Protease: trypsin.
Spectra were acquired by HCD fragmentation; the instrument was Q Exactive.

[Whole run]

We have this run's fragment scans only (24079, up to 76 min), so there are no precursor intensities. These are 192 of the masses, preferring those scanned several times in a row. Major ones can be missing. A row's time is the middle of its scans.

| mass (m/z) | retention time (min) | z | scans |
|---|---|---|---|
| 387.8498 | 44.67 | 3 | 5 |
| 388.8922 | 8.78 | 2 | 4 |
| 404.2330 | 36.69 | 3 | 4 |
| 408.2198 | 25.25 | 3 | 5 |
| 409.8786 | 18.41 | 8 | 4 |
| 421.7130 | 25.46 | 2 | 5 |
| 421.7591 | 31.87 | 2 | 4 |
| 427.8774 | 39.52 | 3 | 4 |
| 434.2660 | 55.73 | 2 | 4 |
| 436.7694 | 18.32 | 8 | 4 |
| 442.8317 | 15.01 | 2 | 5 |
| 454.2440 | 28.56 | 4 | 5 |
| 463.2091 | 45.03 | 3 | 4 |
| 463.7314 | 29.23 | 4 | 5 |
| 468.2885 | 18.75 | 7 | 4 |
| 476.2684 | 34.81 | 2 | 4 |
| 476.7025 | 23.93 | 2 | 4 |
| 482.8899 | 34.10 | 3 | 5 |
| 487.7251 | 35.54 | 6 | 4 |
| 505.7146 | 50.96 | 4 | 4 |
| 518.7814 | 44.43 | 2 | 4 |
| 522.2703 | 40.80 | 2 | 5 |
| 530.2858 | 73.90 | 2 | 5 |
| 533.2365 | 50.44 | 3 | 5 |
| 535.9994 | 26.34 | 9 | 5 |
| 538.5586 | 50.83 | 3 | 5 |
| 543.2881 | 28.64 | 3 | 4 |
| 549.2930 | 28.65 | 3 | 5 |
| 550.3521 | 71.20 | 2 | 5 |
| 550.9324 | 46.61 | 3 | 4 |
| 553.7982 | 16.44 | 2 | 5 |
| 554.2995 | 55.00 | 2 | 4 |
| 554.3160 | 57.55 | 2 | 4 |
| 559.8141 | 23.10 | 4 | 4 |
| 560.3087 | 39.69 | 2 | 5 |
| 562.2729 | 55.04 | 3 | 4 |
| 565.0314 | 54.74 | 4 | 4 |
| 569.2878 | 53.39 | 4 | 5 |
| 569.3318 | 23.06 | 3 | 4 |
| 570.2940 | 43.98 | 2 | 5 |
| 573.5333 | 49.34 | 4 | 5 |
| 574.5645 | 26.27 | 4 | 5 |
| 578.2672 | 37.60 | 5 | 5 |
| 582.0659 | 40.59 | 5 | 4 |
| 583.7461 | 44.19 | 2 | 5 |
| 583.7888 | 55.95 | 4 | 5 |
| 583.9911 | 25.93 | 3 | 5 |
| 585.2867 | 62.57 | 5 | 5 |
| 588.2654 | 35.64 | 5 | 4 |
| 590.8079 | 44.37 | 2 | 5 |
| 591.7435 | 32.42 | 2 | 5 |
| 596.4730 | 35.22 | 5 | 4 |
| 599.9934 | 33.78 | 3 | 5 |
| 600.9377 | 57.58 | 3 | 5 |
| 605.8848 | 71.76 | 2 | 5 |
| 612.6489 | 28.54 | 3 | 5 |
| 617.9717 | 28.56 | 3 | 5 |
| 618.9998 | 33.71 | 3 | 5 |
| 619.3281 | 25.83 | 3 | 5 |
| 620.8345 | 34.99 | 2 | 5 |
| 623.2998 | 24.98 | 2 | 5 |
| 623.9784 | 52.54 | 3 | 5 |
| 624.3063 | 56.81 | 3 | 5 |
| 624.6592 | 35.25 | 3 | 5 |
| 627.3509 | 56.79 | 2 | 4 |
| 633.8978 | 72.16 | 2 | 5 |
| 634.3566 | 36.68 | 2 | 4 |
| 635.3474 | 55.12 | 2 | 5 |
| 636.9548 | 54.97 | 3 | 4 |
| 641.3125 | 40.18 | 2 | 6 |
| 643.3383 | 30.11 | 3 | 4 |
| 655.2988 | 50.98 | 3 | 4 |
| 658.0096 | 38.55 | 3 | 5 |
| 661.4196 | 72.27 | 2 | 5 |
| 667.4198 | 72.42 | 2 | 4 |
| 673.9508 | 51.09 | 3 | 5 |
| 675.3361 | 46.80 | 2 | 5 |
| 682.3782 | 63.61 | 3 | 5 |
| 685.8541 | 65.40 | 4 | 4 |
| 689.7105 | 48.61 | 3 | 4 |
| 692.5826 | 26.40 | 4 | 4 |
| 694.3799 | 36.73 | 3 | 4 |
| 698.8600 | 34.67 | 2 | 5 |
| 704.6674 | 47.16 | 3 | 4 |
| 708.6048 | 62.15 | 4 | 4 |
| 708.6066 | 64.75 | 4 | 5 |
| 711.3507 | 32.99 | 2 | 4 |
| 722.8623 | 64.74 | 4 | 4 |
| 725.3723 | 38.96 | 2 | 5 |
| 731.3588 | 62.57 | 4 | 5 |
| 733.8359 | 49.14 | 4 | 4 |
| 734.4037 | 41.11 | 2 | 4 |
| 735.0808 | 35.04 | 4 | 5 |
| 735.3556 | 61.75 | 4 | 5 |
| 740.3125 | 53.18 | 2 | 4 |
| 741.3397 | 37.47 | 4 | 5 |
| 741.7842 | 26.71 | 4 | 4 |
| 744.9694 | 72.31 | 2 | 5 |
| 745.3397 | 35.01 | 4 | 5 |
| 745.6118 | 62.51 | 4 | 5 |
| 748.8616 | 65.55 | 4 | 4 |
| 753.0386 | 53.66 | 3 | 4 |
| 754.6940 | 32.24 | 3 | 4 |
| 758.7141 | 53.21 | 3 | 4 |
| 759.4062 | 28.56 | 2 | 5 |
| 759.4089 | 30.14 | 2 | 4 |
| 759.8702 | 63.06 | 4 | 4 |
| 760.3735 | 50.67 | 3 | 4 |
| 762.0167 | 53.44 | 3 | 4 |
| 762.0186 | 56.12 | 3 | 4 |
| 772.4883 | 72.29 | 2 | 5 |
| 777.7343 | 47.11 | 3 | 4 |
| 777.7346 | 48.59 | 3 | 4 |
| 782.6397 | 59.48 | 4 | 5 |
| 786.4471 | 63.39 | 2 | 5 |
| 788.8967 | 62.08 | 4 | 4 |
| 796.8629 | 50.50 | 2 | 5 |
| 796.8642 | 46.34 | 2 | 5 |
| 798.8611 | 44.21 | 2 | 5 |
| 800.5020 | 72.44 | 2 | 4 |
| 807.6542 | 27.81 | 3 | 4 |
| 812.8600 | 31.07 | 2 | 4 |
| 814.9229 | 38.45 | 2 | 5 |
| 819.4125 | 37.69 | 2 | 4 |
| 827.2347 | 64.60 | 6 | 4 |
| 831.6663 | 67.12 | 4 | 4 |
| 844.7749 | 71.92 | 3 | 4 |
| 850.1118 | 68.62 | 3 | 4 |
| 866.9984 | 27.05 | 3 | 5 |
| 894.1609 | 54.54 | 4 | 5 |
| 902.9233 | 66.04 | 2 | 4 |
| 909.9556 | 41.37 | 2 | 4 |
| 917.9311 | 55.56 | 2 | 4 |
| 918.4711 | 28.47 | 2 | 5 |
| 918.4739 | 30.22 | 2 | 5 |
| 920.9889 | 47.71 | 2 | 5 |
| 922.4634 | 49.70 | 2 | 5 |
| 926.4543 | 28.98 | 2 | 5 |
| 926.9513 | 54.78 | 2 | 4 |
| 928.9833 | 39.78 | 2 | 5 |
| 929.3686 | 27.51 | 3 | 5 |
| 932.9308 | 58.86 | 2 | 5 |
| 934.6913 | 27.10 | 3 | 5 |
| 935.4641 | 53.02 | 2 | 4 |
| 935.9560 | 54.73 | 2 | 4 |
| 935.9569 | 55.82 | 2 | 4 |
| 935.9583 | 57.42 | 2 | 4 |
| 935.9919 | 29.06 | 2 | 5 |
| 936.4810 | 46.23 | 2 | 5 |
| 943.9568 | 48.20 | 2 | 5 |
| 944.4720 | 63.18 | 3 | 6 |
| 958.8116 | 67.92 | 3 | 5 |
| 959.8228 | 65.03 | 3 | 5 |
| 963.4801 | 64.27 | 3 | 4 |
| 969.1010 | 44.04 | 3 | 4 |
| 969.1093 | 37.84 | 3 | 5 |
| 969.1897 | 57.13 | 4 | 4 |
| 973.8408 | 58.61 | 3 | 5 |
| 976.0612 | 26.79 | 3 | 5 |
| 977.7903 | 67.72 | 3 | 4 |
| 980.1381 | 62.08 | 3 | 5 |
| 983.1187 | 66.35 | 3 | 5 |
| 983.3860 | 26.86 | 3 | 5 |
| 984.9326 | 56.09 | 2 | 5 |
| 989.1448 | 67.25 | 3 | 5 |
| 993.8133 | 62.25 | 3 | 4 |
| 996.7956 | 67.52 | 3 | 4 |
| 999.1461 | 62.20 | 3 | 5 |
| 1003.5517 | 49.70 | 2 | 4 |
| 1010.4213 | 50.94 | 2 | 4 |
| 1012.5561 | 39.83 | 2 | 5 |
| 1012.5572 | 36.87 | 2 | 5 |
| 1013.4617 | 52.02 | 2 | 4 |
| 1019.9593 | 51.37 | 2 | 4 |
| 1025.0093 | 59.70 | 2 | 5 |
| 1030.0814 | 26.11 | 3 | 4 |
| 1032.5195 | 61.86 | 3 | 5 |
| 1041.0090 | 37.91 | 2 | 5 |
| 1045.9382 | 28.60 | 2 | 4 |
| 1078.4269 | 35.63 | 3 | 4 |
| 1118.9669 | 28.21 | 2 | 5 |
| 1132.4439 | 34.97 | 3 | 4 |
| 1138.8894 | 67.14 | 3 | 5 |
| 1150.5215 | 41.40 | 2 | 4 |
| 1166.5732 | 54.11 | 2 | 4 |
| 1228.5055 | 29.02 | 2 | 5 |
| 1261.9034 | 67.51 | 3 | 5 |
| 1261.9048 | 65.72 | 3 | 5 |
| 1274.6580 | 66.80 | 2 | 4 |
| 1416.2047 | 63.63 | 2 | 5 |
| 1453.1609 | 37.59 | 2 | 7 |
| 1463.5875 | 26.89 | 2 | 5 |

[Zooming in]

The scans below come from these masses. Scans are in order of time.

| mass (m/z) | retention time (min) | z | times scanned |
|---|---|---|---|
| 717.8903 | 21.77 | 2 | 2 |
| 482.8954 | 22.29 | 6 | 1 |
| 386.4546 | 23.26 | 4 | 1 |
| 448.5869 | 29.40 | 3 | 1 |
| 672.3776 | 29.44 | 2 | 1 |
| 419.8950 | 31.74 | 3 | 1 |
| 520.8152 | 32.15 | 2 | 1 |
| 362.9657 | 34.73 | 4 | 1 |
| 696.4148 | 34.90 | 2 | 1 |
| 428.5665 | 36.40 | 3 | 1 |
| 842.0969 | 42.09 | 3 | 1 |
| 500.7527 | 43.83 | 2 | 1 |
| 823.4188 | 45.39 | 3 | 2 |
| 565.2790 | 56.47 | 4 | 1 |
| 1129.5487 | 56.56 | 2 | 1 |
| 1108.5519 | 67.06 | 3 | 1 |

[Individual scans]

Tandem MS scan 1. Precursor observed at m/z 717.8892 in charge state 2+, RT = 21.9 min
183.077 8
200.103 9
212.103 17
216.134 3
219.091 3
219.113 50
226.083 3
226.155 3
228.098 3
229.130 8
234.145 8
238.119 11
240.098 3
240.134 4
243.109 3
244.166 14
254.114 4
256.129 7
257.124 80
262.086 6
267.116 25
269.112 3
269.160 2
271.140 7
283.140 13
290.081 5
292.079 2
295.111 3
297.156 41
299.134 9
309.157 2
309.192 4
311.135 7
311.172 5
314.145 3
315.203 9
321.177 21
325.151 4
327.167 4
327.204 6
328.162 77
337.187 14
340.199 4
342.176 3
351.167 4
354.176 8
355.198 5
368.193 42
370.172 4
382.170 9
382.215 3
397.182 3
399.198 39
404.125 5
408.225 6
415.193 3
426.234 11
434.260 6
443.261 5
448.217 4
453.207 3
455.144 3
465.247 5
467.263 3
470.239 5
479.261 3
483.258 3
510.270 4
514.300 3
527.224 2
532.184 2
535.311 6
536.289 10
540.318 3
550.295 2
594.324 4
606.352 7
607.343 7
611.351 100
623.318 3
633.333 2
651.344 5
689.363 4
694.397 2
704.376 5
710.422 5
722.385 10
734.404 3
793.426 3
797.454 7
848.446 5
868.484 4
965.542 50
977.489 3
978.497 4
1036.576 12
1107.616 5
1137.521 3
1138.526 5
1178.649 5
Matched peaks: none made
Proposed sequence: unknown

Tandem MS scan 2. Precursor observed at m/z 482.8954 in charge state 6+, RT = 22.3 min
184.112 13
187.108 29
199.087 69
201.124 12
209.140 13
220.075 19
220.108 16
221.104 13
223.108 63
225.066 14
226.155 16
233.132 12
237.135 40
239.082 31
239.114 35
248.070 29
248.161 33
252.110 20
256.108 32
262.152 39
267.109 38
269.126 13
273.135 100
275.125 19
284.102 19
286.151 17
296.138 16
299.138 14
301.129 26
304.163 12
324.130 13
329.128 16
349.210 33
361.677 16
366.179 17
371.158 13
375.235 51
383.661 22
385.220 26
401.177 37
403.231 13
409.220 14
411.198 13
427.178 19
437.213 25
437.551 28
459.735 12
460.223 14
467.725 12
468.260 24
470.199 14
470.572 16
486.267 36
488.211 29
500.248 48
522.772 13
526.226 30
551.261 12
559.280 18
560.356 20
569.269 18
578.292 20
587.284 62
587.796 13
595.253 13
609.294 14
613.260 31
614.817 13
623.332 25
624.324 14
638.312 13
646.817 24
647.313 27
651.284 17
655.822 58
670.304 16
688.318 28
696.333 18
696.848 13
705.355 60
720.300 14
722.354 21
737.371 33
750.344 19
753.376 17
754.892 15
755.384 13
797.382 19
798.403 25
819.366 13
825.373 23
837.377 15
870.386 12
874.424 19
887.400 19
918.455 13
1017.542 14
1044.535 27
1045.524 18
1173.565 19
Matched peaks: 248.161: y(2)+, 349.210: y(3)+, 486.267: y(4)+, 623.332: y(5)+, 737.371: y(6)+, 874.424: y(7)+, 1044.535: y(9)+, 522.772: y(9)++, 1173.565: y(10)+, 587.284: y(10)++, 655.822: y(11)++, 437.551: y(11)+++, 705.355: y(12)++, 470.572: y(12)+++, 754.892: y(13)++, 798.403: y(14)++, 301.129: b(2)+, 887.400: b(7)+, 468.260: y(4)-H2O+, 578.292: y(10)-H2O++, 646.817: y(11)-H2O++, 647.313: y(11)-NH3++, 696.848: y(12)-NH3++, 284.102: b(2)-NH3+, 870.386: b(7)-NH3+, 273.135: a(2)+, 324.130: internal HEG, 366.179: internal VHE, 385.220: internal VER, 401.177: internal ERN(+0.98), 437.213: internal HEGL, 488.211: internal ERN(+0.98)S, 500.248: internal VERN(+0.98), 526.226: internal HNHH
Proposed sequence: NWVERN(+0.98)SYSC(+57.02)SVVHEGLHNHHTTK
Assignment confidence: 80%
Alternative assignments: N(+0.98)WVERNSYSC(+57.02)SVVHEGLHNHHTTK (prob. 5%); something else (prob. 15%)

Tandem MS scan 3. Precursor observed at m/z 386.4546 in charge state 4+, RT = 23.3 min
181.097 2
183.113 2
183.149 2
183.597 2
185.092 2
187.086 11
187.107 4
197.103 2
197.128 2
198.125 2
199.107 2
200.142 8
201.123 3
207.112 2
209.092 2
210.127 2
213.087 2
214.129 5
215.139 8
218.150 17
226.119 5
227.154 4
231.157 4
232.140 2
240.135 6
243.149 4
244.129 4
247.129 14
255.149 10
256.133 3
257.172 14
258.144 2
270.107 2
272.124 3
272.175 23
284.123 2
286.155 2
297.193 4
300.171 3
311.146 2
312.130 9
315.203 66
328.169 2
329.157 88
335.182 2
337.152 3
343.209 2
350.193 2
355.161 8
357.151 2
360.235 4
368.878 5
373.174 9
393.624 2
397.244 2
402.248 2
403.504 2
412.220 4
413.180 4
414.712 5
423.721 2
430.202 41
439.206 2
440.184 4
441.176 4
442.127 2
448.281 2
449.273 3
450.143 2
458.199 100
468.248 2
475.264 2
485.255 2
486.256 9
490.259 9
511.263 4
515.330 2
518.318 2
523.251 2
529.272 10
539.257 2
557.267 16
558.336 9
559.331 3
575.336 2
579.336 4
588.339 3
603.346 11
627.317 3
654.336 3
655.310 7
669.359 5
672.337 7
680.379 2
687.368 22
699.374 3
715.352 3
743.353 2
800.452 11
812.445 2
Matched peaks: 218.150: y(2)+, 315.203: y(3)+, 687.368: y(6)+, 800.452: y(7)+, 214.129: b(2)+, 329.157: b(3)+, 458.199: b(4)+, 557.267: b(5)+, 743.353: b(6)+, 201.123: y(2)-NH3+, 297.193: y(3)-H2O+, 412.220: y(4)-H2O+, 669.359: y(6)-H2O+, 335.182: y(6)-H2O++, 485.255: y(8)-NH3++, 197.103: b(2)-NH3+, 311.146: b(3)-H2O+, 312.130: b(3)-NH3+, 440.184: b(4)-H2O+, 441.176: b(4)-NH3+, 539.257: b(5)-H2O+, 430.202: a(4)+, 529.272: a(5)+, 715.352: a(6)+, 185.092: internal DP-CO, 213.087: internal DP, 240.135: internal EK-H2O, 244.129: internal KD, 258.144: internal EK, 272.175: internal WI-CO, 284.123: internal DPA, 286.155: internal VW, 300.171: internal WI, 355.161: internal EKD-H2O, 373.174: internal EKD, 486.256: internal IEKD
Proposed sequence: RGDEVWIEKDPAK
Assignment confidence: 99%

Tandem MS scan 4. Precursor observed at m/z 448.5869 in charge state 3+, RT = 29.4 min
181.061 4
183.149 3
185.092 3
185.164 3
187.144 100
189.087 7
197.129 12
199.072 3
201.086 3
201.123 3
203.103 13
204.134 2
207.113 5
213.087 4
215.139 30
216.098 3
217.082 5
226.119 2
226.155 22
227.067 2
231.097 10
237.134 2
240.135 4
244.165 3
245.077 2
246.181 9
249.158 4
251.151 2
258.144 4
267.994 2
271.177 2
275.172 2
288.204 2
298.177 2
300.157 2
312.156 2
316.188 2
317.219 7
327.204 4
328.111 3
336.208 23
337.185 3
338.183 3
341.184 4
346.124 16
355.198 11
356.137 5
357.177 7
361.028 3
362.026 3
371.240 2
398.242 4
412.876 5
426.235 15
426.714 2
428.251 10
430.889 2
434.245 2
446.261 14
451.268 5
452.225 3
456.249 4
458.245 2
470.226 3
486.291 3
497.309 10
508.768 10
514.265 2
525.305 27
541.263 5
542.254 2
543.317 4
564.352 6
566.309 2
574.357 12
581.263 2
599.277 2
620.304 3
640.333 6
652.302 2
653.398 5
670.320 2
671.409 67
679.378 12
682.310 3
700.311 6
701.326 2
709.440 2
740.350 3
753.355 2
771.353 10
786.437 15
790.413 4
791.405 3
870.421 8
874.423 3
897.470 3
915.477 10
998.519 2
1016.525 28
Matched peaks: 246.181: y(2)+, 317.219: y(3)+, 446.261: y(4)+, 574.357: y(5)+, 671.409: y(6)+, 336.208: y(6)++, 786.437: y(7)+, 915.477: y(8)+, 458.245: y(8)++, 1016.525: y(9)+, 508.768: y(9)++, 215.139: b(2)+, 514.265: b(9)++, 428.251: y(4)-H2O+, 653.398: y(6)-H2O+, 327.204: y(6)-H2O++, 897.470: y(8)-H2O+, 998.519: y(9)-H2O+, 197.129: b(2)-H2O+, 187.144: a(2)+, 185.092: internal DP-CO, 201.086: internal EA, 203.103: internal TE-CO, 213.087: internal DP, 217.082: internal ED-CO, 226.155: internal PK, 227.067: internal ED-H2O, 231.097: internal TE, 240.135: internal KE-H2O, 245.077: internal ED, 258.144: internal KE, 298.177: internal TIT-H2O, 300.157: internal EAV, 316.188: internal TIT, 328.111: internal TED-H2O, 337.185: internal PKE-H2O, 341.184: internal DPK, 346.124: internal TED, 355.198: internal PKE, 426.235: internal PKEA, 470.226: internal EDPK, 525.305: internal PKEAV
Proposed sequence: ITITEDPKEAVK
Assignment confidence: 99%

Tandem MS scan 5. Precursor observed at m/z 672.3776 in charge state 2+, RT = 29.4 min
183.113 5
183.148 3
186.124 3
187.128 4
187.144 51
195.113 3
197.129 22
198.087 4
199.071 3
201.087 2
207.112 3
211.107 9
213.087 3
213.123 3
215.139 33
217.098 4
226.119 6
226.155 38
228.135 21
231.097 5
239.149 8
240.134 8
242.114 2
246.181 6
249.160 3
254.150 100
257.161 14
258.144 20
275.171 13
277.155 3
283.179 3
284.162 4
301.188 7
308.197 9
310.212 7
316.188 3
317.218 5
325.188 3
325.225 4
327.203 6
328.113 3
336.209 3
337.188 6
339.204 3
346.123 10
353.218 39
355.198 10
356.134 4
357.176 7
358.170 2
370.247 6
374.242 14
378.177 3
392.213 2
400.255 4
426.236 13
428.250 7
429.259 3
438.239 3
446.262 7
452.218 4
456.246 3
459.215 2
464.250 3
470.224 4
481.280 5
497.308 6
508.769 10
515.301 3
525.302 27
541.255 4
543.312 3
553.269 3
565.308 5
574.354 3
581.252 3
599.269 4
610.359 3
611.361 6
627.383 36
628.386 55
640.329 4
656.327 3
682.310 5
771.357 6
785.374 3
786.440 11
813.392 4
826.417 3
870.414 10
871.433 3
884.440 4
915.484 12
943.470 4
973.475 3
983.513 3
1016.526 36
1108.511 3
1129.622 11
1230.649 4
The same neutral mass as scan 4, at another charge and at about the same time. Shared peaks include that scan's y(3)+, y(4)+, y(5)+, y(6)++, y(7)+, y(8)+, y(9)+ and y(9)++.
Matched peaks: 246.181: y(2)+, 317.218: y(3)+, 446.262: y(4)+, 574.354: y(5)+, 336.209: y(6)++, 786.440: y(7)+, 915.484: y(8)+, 1016.526: y(9)+, 508.769: y(9)++, 1129.622: y(10)+, 565.308: y(10)++, 1230.649: y(11)+, 215.139: b(2)+, 428.250: y(4)-H2O+, 327.203: y(6)-H2O++, 197.129: b(2)-H2O+, 310.212: b(3)-H2O+, 187.144: a(2)+, 316.188: internal TIT, 328.113: internal TED-H2O, 337.188: internal PKE-H2O, 346.123: internal TED, 355.198: internal PKE, 426.236: internal PKEA, 470.224: internal EDPK, 525.302: internal PKEAV
Proposed sequence: ITITEDPKEAVK
Assignment confidence: 99%

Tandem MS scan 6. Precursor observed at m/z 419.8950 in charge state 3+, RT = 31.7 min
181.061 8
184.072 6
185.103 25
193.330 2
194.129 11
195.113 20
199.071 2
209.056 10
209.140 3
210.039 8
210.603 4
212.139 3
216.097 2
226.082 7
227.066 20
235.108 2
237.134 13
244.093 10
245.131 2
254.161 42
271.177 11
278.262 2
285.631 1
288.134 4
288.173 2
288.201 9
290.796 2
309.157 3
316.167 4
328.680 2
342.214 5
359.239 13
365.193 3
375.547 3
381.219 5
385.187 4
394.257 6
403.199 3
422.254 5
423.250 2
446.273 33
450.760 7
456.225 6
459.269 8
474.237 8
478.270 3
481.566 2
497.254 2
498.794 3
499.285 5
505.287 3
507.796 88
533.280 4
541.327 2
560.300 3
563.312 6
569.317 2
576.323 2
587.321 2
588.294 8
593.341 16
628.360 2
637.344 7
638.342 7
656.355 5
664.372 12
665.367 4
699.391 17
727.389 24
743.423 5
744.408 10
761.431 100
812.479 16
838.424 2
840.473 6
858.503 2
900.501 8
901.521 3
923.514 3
Matched peaks: 288.201: y(2)+, 359.239: y(3)+, 446.273: y(4)+, 593.341: y(5)+, 664.372: y(6)+, 761.431: y(7)+, 381.219: y(7)++, 459.269: y(8)++, 507.796: y(9)++, 244.093: b(2)+, 271.177: y(2)-NH3+, 342.214: y(3)-NH3+, 743.423: y(7)-H2O+, 744.408: y(7)-NH3+, 900.501: y(8)-NH3+, 450.760: y(8)-NH3++, 498.794: y(9)-H2O++, 499.285: y(9)-NH3++, 563.312: y(10)-NH3++, 226.082: b(2)-H2O+, 227.066: b(2)-NH3+, 533.280: b(10)-H2O++, 216.097: a(2)+, 235.108: internal FS, 254.161: internal PR, 316.167: internal PAF, 403.199: internal PAFS, 422.254: internal PRPA, 474.237: internal PAFSA, 569.317: internal PRPAF, 587.321: internal PAFSAI, 656.355: internal PRPAFS
Proposed sequence: DQPRPAFSAIR
Assignment confidence: 99%

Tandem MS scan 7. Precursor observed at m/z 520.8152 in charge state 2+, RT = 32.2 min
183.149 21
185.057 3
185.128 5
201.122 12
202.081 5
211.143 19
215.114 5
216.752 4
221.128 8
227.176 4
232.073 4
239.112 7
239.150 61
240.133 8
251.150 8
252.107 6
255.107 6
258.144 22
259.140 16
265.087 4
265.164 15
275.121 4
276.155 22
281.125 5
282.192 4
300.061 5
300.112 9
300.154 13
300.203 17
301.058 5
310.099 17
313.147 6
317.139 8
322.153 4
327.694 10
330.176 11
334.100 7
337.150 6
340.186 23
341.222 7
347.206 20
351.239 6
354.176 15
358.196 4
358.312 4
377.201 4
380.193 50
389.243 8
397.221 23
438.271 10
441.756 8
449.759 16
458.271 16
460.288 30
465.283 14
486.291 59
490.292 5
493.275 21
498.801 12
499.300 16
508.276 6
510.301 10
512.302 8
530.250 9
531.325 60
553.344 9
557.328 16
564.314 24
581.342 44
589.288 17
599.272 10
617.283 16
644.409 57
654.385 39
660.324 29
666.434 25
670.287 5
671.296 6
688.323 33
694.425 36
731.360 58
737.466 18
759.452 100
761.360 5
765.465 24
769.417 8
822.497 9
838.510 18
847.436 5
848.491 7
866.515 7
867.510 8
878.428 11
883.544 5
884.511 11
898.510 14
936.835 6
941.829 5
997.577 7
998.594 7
Matched peaks: 347.206: y(3)+, 460.288: y(4)+, 531.325: y(5)+, 644.409: y(6)+, 458.271: y(8)++, 282.192: b(2)+, 397.221: b(3)+, 510.301: b(4)+, 581.342: b(5)+, 694.425: b(6)+, 765.465: b(7)+, 866.515: b(8)+, 259.140: y(2)-NH3+, 330.176: y(3)-NH3+, 898.510: y(8)-NH3+, 449.759: y(8)-NH3++, 265.164: b(2)-NH3+, 380.193: b(3)-NH3+, 493.275: b(4)-NH3+, 564.314: b(5)-NH3+, 848.491: b(8)-H2O+, 553.344: a(5)+, 666.434: a(6)+, 737.466: a(7)+, 838.510: a(8)+, 512.302: p-NH3++, 300.154: internal DIA, 867.510: b(8)+ iso1
Proposed sequence: (+26.02)-VRDIAIATR
Assignment confidence: 90%

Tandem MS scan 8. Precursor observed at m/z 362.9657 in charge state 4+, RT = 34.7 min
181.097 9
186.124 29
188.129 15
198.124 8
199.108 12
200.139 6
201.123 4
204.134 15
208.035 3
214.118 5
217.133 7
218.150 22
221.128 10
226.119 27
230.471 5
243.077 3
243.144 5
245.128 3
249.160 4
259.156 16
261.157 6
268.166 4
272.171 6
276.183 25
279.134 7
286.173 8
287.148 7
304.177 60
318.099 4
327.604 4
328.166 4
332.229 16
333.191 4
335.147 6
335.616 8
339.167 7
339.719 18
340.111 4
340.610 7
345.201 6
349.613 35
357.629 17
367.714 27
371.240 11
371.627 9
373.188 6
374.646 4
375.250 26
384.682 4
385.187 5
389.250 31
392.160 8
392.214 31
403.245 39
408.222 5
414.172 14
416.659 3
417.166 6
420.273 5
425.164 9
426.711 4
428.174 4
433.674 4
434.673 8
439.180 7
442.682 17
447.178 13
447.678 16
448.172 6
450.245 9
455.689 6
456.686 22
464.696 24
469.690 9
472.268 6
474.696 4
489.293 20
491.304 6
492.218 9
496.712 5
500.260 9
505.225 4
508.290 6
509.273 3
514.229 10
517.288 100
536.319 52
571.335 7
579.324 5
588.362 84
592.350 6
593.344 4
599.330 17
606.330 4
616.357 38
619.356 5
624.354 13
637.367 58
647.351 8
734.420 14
Matched peaks: 204.134: y(1)+, 332.229: y(2)+, 389.250: y(3)+, 536.319: y(4)+, 637.367: y(5)+, 734.420: y(6)+, 367.714: y(6)++, 304.177: b(2)+, 403.245: b(3)+, 517.288: b(4)+, 616.357: b(5)+, 186.124: y(1)-H2O+, 371.240: y(3)-H2O+, 619.356: y(5)-H2O+, 287.148: b(2)-NH3+, 500.260: b(4)-NH3+, 599.330: b(5)-NH3+, 276.183: a(2)+, 375.250: a(3)+, 489.293: a(4)+, 588.362: a(5)+, 333.191: internal FGK
Proposed sequence: RFVNVVPTFGKK(+57.02)
Assignment confidence: 65%
Alternative assignments: RFVNVVPTFGK(+57.02)K (prob. 5%); something else (prob. 30%)
These differ only in where the modification sits.

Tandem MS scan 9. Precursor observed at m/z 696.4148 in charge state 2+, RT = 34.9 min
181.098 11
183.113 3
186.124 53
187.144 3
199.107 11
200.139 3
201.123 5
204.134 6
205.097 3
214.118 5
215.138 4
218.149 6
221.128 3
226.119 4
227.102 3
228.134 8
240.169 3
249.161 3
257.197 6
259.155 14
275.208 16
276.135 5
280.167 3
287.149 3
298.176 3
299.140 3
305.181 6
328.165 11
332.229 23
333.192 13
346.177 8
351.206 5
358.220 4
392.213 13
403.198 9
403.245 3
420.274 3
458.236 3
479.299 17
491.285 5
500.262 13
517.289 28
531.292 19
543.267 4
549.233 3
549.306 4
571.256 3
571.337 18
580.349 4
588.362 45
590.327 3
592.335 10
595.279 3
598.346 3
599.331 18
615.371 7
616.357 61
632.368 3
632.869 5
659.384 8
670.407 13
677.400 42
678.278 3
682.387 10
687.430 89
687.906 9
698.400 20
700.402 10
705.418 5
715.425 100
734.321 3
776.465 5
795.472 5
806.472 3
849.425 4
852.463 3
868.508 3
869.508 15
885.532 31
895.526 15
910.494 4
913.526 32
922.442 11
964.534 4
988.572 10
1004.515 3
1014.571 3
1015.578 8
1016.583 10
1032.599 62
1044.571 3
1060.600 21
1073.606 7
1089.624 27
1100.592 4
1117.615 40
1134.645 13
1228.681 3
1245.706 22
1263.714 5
Matched peaks: 275.208: y(2)+, 332.229: y(3)+, 479.299: y(4)+, 580.349: y(5)+, 677.400: y(6)+, 776.465: y(7)+, 403.245: b(3)+, 517.289: b(4)+, 616.357: b(5)+, 715.425: b(6)+, 358.220: b(6)++, 913.526: b(8)+, 1060.600: b(9)+, 1117.615: b(10)+, 1245.706: b(11)+, 257.197: y(2)-H2O+, 659.384: y(6)-H2O+, 287.149: b(2)-NH3+, 500.262: b(4)-NH3+, 598.346: b(5)-H2O+, 599.331: b(5)-NH3+, 698.400: b(6)-NH3+, 1100.592: b(10)-NH3+, 1228.681: b(11)-NH3+, 588.362: a(5)+, 687.430: a(6)+, 885.532: a(8)+, 1032.599: a(9)+, 1089.624: a(10)+, 181.098: internal PT-H2O, 186.124: internal GK, 199.107: internal PT, 205.097: internal FG, 214.118: internal VN, 280.167: internal VPT-H2O, 298.176: internal VPT, 328.165: internal PTF-H2O, 333.192: internal FGK, 346.177: internal PTF, 403.198: internal PTFG, 531.292: internal PTFGK
Proposed sequence: RFVNVVPTFGKK
Assignment confidence: 99%

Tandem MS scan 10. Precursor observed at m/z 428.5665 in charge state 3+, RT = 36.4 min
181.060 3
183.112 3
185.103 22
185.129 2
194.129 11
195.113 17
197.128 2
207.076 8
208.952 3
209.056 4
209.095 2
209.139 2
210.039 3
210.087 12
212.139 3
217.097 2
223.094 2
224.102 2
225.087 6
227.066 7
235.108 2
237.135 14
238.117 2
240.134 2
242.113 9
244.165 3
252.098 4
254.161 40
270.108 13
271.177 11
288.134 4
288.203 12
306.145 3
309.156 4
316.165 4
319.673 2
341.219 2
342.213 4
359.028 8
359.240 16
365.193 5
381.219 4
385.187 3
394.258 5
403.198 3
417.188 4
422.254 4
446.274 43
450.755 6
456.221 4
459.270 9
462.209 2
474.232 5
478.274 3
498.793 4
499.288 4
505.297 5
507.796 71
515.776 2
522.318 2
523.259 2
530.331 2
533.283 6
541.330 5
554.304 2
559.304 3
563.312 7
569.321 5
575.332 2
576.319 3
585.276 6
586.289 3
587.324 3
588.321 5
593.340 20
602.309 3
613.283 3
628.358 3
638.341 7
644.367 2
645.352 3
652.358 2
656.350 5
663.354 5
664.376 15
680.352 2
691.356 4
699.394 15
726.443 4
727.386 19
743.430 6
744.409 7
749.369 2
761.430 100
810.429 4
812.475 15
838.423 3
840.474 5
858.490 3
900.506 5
Compared with scan 6, the neutral mass is about 26.01 Da heavier. Shared peaks include scan 6's y(3)+, y(4)+, y(5)+, y(6)+, y(7)+, y(7)++, y(8)++ and y(9)++. Moved by the same mass: scan 6's b(2)+ to 270.108.
Matched peaks: 288.203: y(2)+, 359.240: y(3)+, 446.274: y(4)+, 593.340: y(5)+, 664.376: y(6)+, 761.430: y(7)+, 381.219: y(7)++, 459.270: y(8)++, 507.796: y(9)++, 270.108: b(2)+, 523.259: b(4)+, 691.356: b(6)+, 838.423: b(7)+, 271.177: y(2)-NH3+, 342.213: y(3)-NH3+, 575.332: y(5)-H2O+, 576.319: y(5)-NH3+, 744.409: y(7)-NH3+, 900.506: y(8)-NH3+, 450.755: y(8)-NH3++, 498.793: y(9)-H2O++, 499.288: y(9)-NH3++, 563.312: y(10)-NH3++, 252.098: b(2)-H2O+, 602.309: b(5)-H2O+, 242.113: a(2)+, 663.354: a(6)+, 810.429: a(7)+, 185.129: internal AI, 217.097: internal FS-H2O, 235.108: internal FS, 254.161: internal PR, 288.134: internal AFS-H2O, 306.145: internal AFS, 316.165: internal PAF, 403.198: internal PAFS, 422.254: internal PRPA, 474.232: internal PAFSA, 569.321: internal PRPAF, 656.350: internal PRPAFS
Proposed sequence: (+26.02)-DQPRPAFSAIR
Assignment confidence: 85%
Alternative assignments: something else (prob. 15%)

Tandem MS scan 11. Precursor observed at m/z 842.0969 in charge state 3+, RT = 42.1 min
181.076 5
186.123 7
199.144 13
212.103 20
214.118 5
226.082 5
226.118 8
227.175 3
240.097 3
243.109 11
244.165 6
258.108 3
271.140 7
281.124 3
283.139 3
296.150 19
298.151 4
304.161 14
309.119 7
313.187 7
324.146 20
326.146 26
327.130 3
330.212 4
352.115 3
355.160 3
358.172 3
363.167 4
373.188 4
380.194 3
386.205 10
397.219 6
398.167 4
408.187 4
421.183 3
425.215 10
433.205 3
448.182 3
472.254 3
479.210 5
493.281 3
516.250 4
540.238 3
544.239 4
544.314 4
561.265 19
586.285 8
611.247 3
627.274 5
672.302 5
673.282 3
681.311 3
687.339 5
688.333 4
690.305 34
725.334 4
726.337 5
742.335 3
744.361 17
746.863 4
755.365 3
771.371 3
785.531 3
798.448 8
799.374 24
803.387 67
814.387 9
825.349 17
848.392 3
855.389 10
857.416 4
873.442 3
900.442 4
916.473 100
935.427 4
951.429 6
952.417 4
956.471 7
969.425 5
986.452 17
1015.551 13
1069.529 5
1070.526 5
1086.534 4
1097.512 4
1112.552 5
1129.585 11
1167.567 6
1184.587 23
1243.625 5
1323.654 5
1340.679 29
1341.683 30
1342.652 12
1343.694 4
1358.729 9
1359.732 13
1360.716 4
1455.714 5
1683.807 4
Matched peaks: 304.161: y(2)+, 433.205: y(3)+, 561.265: y(4)+, 690.305: y(5)+, 803.387: y(6)+, 916.473: y(7)+, 1015.551: y(8)+, 1129.585: y(9)+, 1243.625: y(10)+, 1340.679: y(11)+, 1455.714: y(12)+, 1683.807: y(14)+, 199.144: b(2)+, 313.187: b(3)+, 956.471: b(9)+, 1184.587: b(11)+, 755.365: b(14)++, 544.239: y(4)-NH3+, 673.282: y(5)-NH3+, 1112.552: y(9)-NH3+, 1323.654: y(11)-NH3+, 1167.567: b(11)-NH3+, 186.123: internal VN-CO, 212.103: internal PN, 214.118: internal VN, 227.175: internal II, 240.097: internal EQ-H2O, 243.109: internal NQ, 258.108: internal EQ, 326.146: internal PNN, 327.130: internal DPN, 358.172: internal GK(+57.02)D, 425.215: internal PNNV, 1341.683: y(11)+ iso1
Proposed sequence: VVNQGTGK(+57.02)DLDPNNVIIEQEER
Assignment confidence: 65%
Alternative assignments: something else (prob. 35%)

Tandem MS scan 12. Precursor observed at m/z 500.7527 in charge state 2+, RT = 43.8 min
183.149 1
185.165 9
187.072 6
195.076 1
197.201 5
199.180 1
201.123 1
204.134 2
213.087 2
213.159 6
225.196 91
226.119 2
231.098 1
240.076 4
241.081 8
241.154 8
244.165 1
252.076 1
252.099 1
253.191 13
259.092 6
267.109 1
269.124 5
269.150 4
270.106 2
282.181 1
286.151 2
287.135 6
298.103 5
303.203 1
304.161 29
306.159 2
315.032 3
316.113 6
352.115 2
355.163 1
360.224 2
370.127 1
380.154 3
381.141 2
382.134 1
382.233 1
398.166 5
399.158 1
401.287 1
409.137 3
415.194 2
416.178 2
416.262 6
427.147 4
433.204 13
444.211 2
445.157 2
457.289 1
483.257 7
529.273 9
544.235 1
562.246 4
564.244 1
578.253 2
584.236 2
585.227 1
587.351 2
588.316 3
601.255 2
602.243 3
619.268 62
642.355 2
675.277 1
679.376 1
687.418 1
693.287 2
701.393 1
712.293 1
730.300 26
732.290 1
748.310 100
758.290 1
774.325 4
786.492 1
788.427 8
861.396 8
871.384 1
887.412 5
Matched peaks: 304.161: y(2)+, 433.204: y(3)+, 562.246: y(4)+, 619.268: y(5)+, 748.310: y(6)+, 861.396: y(7)+, 253.191: b(2)+, 382.233: b(3)+, 286.151: y(2)-H2O+, 287.135: y(2)-NH3+, 415.194: y(3)-H2O+, 416.178: y(3)-NH3+, 544.235: y(4)-H2O+, 601.255: y(5)-H2O+, 602.243: y(5)-NH3+, 730.300: y(6)-H2O+, 225.196: a(2)+, 187.072: internal EG, 231.098: internal EE-CO, 241.081: internal EE-H2O, 259.092: internal EE, 298.103: internal EGE-H2O, 316.113: internal EGE, 445.157: internal EGEE
Proposed sequence: (+26.02)-LLEGEEER
Assignment confidence: 85%
Alternative assignments: something else (prob. 15%)

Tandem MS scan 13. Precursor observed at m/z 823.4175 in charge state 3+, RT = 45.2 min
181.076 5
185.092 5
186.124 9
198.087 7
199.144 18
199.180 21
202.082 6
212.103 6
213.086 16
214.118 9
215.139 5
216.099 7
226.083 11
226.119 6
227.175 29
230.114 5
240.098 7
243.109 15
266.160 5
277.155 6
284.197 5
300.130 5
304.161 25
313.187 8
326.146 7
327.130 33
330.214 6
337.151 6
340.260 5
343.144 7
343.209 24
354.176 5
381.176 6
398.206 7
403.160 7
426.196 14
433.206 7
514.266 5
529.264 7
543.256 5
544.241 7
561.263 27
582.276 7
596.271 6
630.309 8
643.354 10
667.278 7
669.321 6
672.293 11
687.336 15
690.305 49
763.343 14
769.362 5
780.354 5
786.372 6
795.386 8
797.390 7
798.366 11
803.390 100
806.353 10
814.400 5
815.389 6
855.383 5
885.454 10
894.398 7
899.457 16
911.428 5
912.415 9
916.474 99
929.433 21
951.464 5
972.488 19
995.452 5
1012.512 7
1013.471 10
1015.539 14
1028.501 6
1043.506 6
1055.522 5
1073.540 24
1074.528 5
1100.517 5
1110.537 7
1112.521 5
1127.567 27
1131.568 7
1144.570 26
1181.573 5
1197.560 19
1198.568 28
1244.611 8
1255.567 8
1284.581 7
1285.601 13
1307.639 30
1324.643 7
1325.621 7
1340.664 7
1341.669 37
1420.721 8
Matched peaks: 304.161: y(2)+, 433.206: y(3)+, 561.263: y(4)+, 690.305: y(5)+, 803.390: y(6)+, 916.474: y(7)+, 1015.539: y(8)+, 1244.611: y(10)+, 1341.669: y(11)+, 199.144: b(2)+, 313.187: b(3)+, 899.457: b(9)+, 1127.567: b(11)+, 543.256: y(4)-H2O+, 544.241: y(4)-NH3+, 672.293: y(5)-H2O+, 1324.643: y(11)-NH3+, 1110.537: b(11)-NH3+, 1074.528: b(20)-NH3++, 198.087: internal GTG-H2O, 216.099: internal GTG, 300.130: internal NQG, 327.130: internal DPN, 426.196: internal PNN(+0.98)V
Proposed sequence: VVNQGTGKDLDPNN(+0.98)VIIEQEER
Assignment confidence: 60%
Alternative assignments: VVNQGTGKDLDPN(+0.98)NVIIEQEER (prob. 35%)
These differ only in where the modification sits.

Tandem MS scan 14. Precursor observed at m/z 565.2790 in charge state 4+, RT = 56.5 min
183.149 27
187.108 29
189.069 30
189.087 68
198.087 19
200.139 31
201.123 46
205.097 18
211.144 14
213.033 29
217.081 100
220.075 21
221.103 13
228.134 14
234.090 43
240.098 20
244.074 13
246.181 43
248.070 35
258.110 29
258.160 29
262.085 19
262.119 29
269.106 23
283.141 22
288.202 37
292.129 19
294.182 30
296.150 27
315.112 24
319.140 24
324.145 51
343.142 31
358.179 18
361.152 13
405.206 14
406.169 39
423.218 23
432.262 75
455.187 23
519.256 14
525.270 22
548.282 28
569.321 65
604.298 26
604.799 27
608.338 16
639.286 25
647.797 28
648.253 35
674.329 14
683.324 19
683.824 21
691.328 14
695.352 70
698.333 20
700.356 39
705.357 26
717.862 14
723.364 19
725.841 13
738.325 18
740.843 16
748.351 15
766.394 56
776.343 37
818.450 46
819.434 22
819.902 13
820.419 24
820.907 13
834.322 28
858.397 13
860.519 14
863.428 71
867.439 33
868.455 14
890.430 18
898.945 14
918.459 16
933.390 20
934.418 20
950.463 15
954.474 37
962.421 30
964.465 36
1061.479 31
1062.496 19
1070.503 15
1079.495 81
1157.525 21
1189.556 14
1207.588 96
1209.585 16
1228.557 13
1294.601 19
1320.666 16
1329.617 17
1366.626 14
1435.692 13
Matched peaks: 246.181: y(2)+, 432.262: y(3)+, 569.321: y(4)+, 700.356: y(5)+, 863.428: y(6)+, 964.465: y(7)+, 1079.495: y(8)+, 1207.588: y(9)+, 604.298: y(9)++, 1320.666: y(10)+, 717.862: y(11)++, 819.902: y(13)++, 898.945: y(15)++, 201.123: b(2)+, 361.152: b(3)+, 1294.601: b(12)+, 647.797: b(12)++, 698.333: b(13)++, 683.324: y(5)-NH3+, 1061.479: y(8)-H2O+, 890.430: y(15)-NH3++, 343.142: b(3)-H2O+, 639.286: b(12)-NH3++, 292.129: internal SGF, 319.140: internal GFN, 406.169: internal SGFN, 455.187: internal MHW, 604.799: y(9)++ iso1
Proposed sequence: LSC(+57.02)TASGFNIKDTYMHWVK
Assignment confidence: 90%

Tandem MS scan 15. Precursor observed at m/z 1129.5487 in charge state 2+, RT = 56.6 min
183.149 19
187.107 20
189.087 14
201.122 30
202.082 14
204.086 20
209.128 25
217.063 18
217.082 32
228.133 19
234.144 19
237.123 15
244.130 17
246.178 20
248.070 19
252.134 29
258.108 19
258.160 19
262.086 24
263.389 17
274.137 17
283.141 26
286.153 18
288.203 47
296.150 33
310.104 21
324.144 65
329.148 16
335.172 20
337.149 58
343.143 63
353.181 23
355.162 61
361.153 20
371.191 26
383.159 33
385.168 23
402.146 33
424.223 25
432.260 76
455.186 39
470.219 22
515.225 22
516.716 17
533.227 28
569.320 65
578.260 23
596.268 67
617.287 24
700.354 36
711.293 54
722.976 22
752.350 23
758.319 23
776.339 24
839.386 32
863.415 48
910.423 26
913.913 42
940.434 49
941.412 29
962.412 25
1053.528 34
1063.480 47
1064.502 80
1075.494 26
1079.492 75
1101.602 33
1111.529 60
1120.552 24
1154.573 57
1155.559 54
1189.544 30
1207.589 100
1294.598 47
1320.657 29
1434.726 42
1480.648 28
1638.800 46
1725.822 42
Same neutral mass as scan 14, in a different charge state and at about the same time. The peaks in common include scan 14's y(2)+, y(3)+, y(4)+, y(5)+, y(6)+, y(8)+, y(9)+ and y(10)+.
Matched peaks: 246.178: y(2)+, 432.260: y(3)+, 569.320: y(4)+, 700.354: y(5)+, 863.415: y(6)+, 1079.492: y(8)+, 1207.589: y(9)+, 1320.657: y(10)+, 1434.726: y(11)+, 1638.800: y(13)+, 1725.822: y(14)+, 201.122: b(2)+, 361.153: b(3)+, 533.227: b(5)+, 1294.598: b(12)+, 913.913: b(16)++, 1064.502: y(18)-NH3++, 343.143: b(3)-H2O+, 515.225: b(5)-H2O+, 1120.552: p-H2O++, 455.186: internal MHW
Proposed sequence: LSC(+57.02)TASGFNIKDTYMHWVK
Assignment confidence: 99%

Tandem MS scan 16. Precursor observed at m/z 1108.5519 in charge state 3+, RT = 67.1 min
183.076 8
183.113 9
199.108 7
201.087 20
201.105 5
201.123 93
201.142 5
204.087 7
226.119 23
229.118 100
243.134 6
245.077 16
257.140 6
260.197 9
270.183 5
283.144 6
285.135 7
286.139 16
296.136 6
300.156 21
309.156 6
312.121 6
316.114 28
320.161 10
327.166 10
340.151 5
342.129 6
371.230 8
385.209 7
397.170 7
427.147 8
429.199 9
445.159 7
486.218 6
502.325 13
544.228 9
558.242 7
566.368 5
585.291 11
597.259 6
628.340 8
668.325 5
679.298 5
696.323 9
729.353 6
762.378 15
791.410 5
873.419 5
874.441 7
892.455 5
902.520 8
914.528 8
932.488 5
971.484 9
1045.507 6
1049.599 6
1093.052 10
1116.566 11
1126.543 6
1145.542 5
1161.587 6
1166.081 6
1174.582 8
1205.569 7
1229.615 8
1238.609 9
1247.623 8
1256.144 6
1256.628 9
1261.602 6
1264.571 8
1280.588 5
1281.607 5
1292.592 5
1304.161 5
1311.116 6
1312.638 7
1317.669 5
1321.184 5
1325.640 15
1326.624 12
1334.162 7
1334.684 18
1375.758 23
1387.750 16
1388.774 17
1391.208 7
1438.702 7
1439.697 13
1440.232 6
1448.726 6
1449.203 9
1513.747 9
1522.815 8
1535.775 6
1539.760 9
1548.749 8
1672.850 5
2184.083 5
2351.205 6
Matched peaks: 260.197: y(2)+, 502.325: y(4)+, 902.520: y(9)+, 1049.599: y(10)+, 1174.582: y(21)++, 1256.144: y(22)++, 1334.162: y(24)++, 229.118: b(2)+, 300.156: b(3)+, 429.199: b(4)+, 544.228: b(5)+, 371.230: y(3)-H2O+, 2184.083: y(20)-NH3+, 1166.081: y(21)-NH3++, 1247.623: y(22)-NH3++, 1325.640: y(24)-NH3++, 1439.697: y(26)-NH3++, 1539.760: y(28)-NH3++, 696.323: b(7)-H2O+, 201.123: a(2)+, 270.183: internal LGV, 286.139: internal DLG, 316.114: internal AED, 320.161: internal GVY, 385.209: internal DLGV, 445.159: internal EAED
Proposed sequence: VEAEDLGVYFC(+57.02)SQSTH(+57.02)VPPTFGGGTKLEIK
Assignment confidence: 30%
Alternative assignments: something else (prob. 70%)

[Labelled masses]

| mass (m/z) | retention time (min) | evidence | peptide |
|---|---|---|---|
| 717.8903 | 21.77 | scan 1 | no label |
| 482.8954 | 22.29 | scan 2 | NWVERN(+0.98)SYSC(+57.02)SVVHEGLHNHHTTK (uncertain) |
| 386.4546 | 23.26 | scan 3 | RGDEVWIEKDPAK |
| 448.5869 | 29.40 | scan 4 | ITITEDPKEAVK |
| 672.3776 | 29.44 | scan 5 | ITITEDPKEAVK |
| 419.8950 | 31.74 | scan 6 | DQPRPAFSAIR |
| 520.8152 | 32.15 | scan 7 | (+26.02)-VRDIAIATR |
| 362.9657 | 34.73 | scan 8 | RFVNVVPTFGKK(+57.02) (uncertain) |
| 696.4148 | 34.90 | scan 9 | RFVNVVPTFGKK |
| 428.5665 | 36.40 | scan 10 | (+26.02)-DQPRPAFSAIR |
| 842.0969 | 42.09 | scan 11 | VVNQGTGK(+57.02)DLDPNNVIIEQEER (uncertain) |
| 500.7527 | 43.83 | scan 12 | (+26.02)-LLEGEEER |
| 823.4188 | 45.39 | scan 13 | VVNQGTGKDLDPNN(+0.98)VIIEQEER (site uncertain) |
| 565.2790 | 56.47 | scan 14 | LSC(+57.02)TASGFNIKDTYMHWVK |
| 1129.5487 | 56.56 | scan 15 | LSC(+57.02)TASGFNIKDTYMHWVK |
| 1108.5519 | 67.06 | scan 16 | VEAEDLGVYFC(+57.02)SQSTH(+57.02)VPPTFGGGTKLEIK (only a guess) |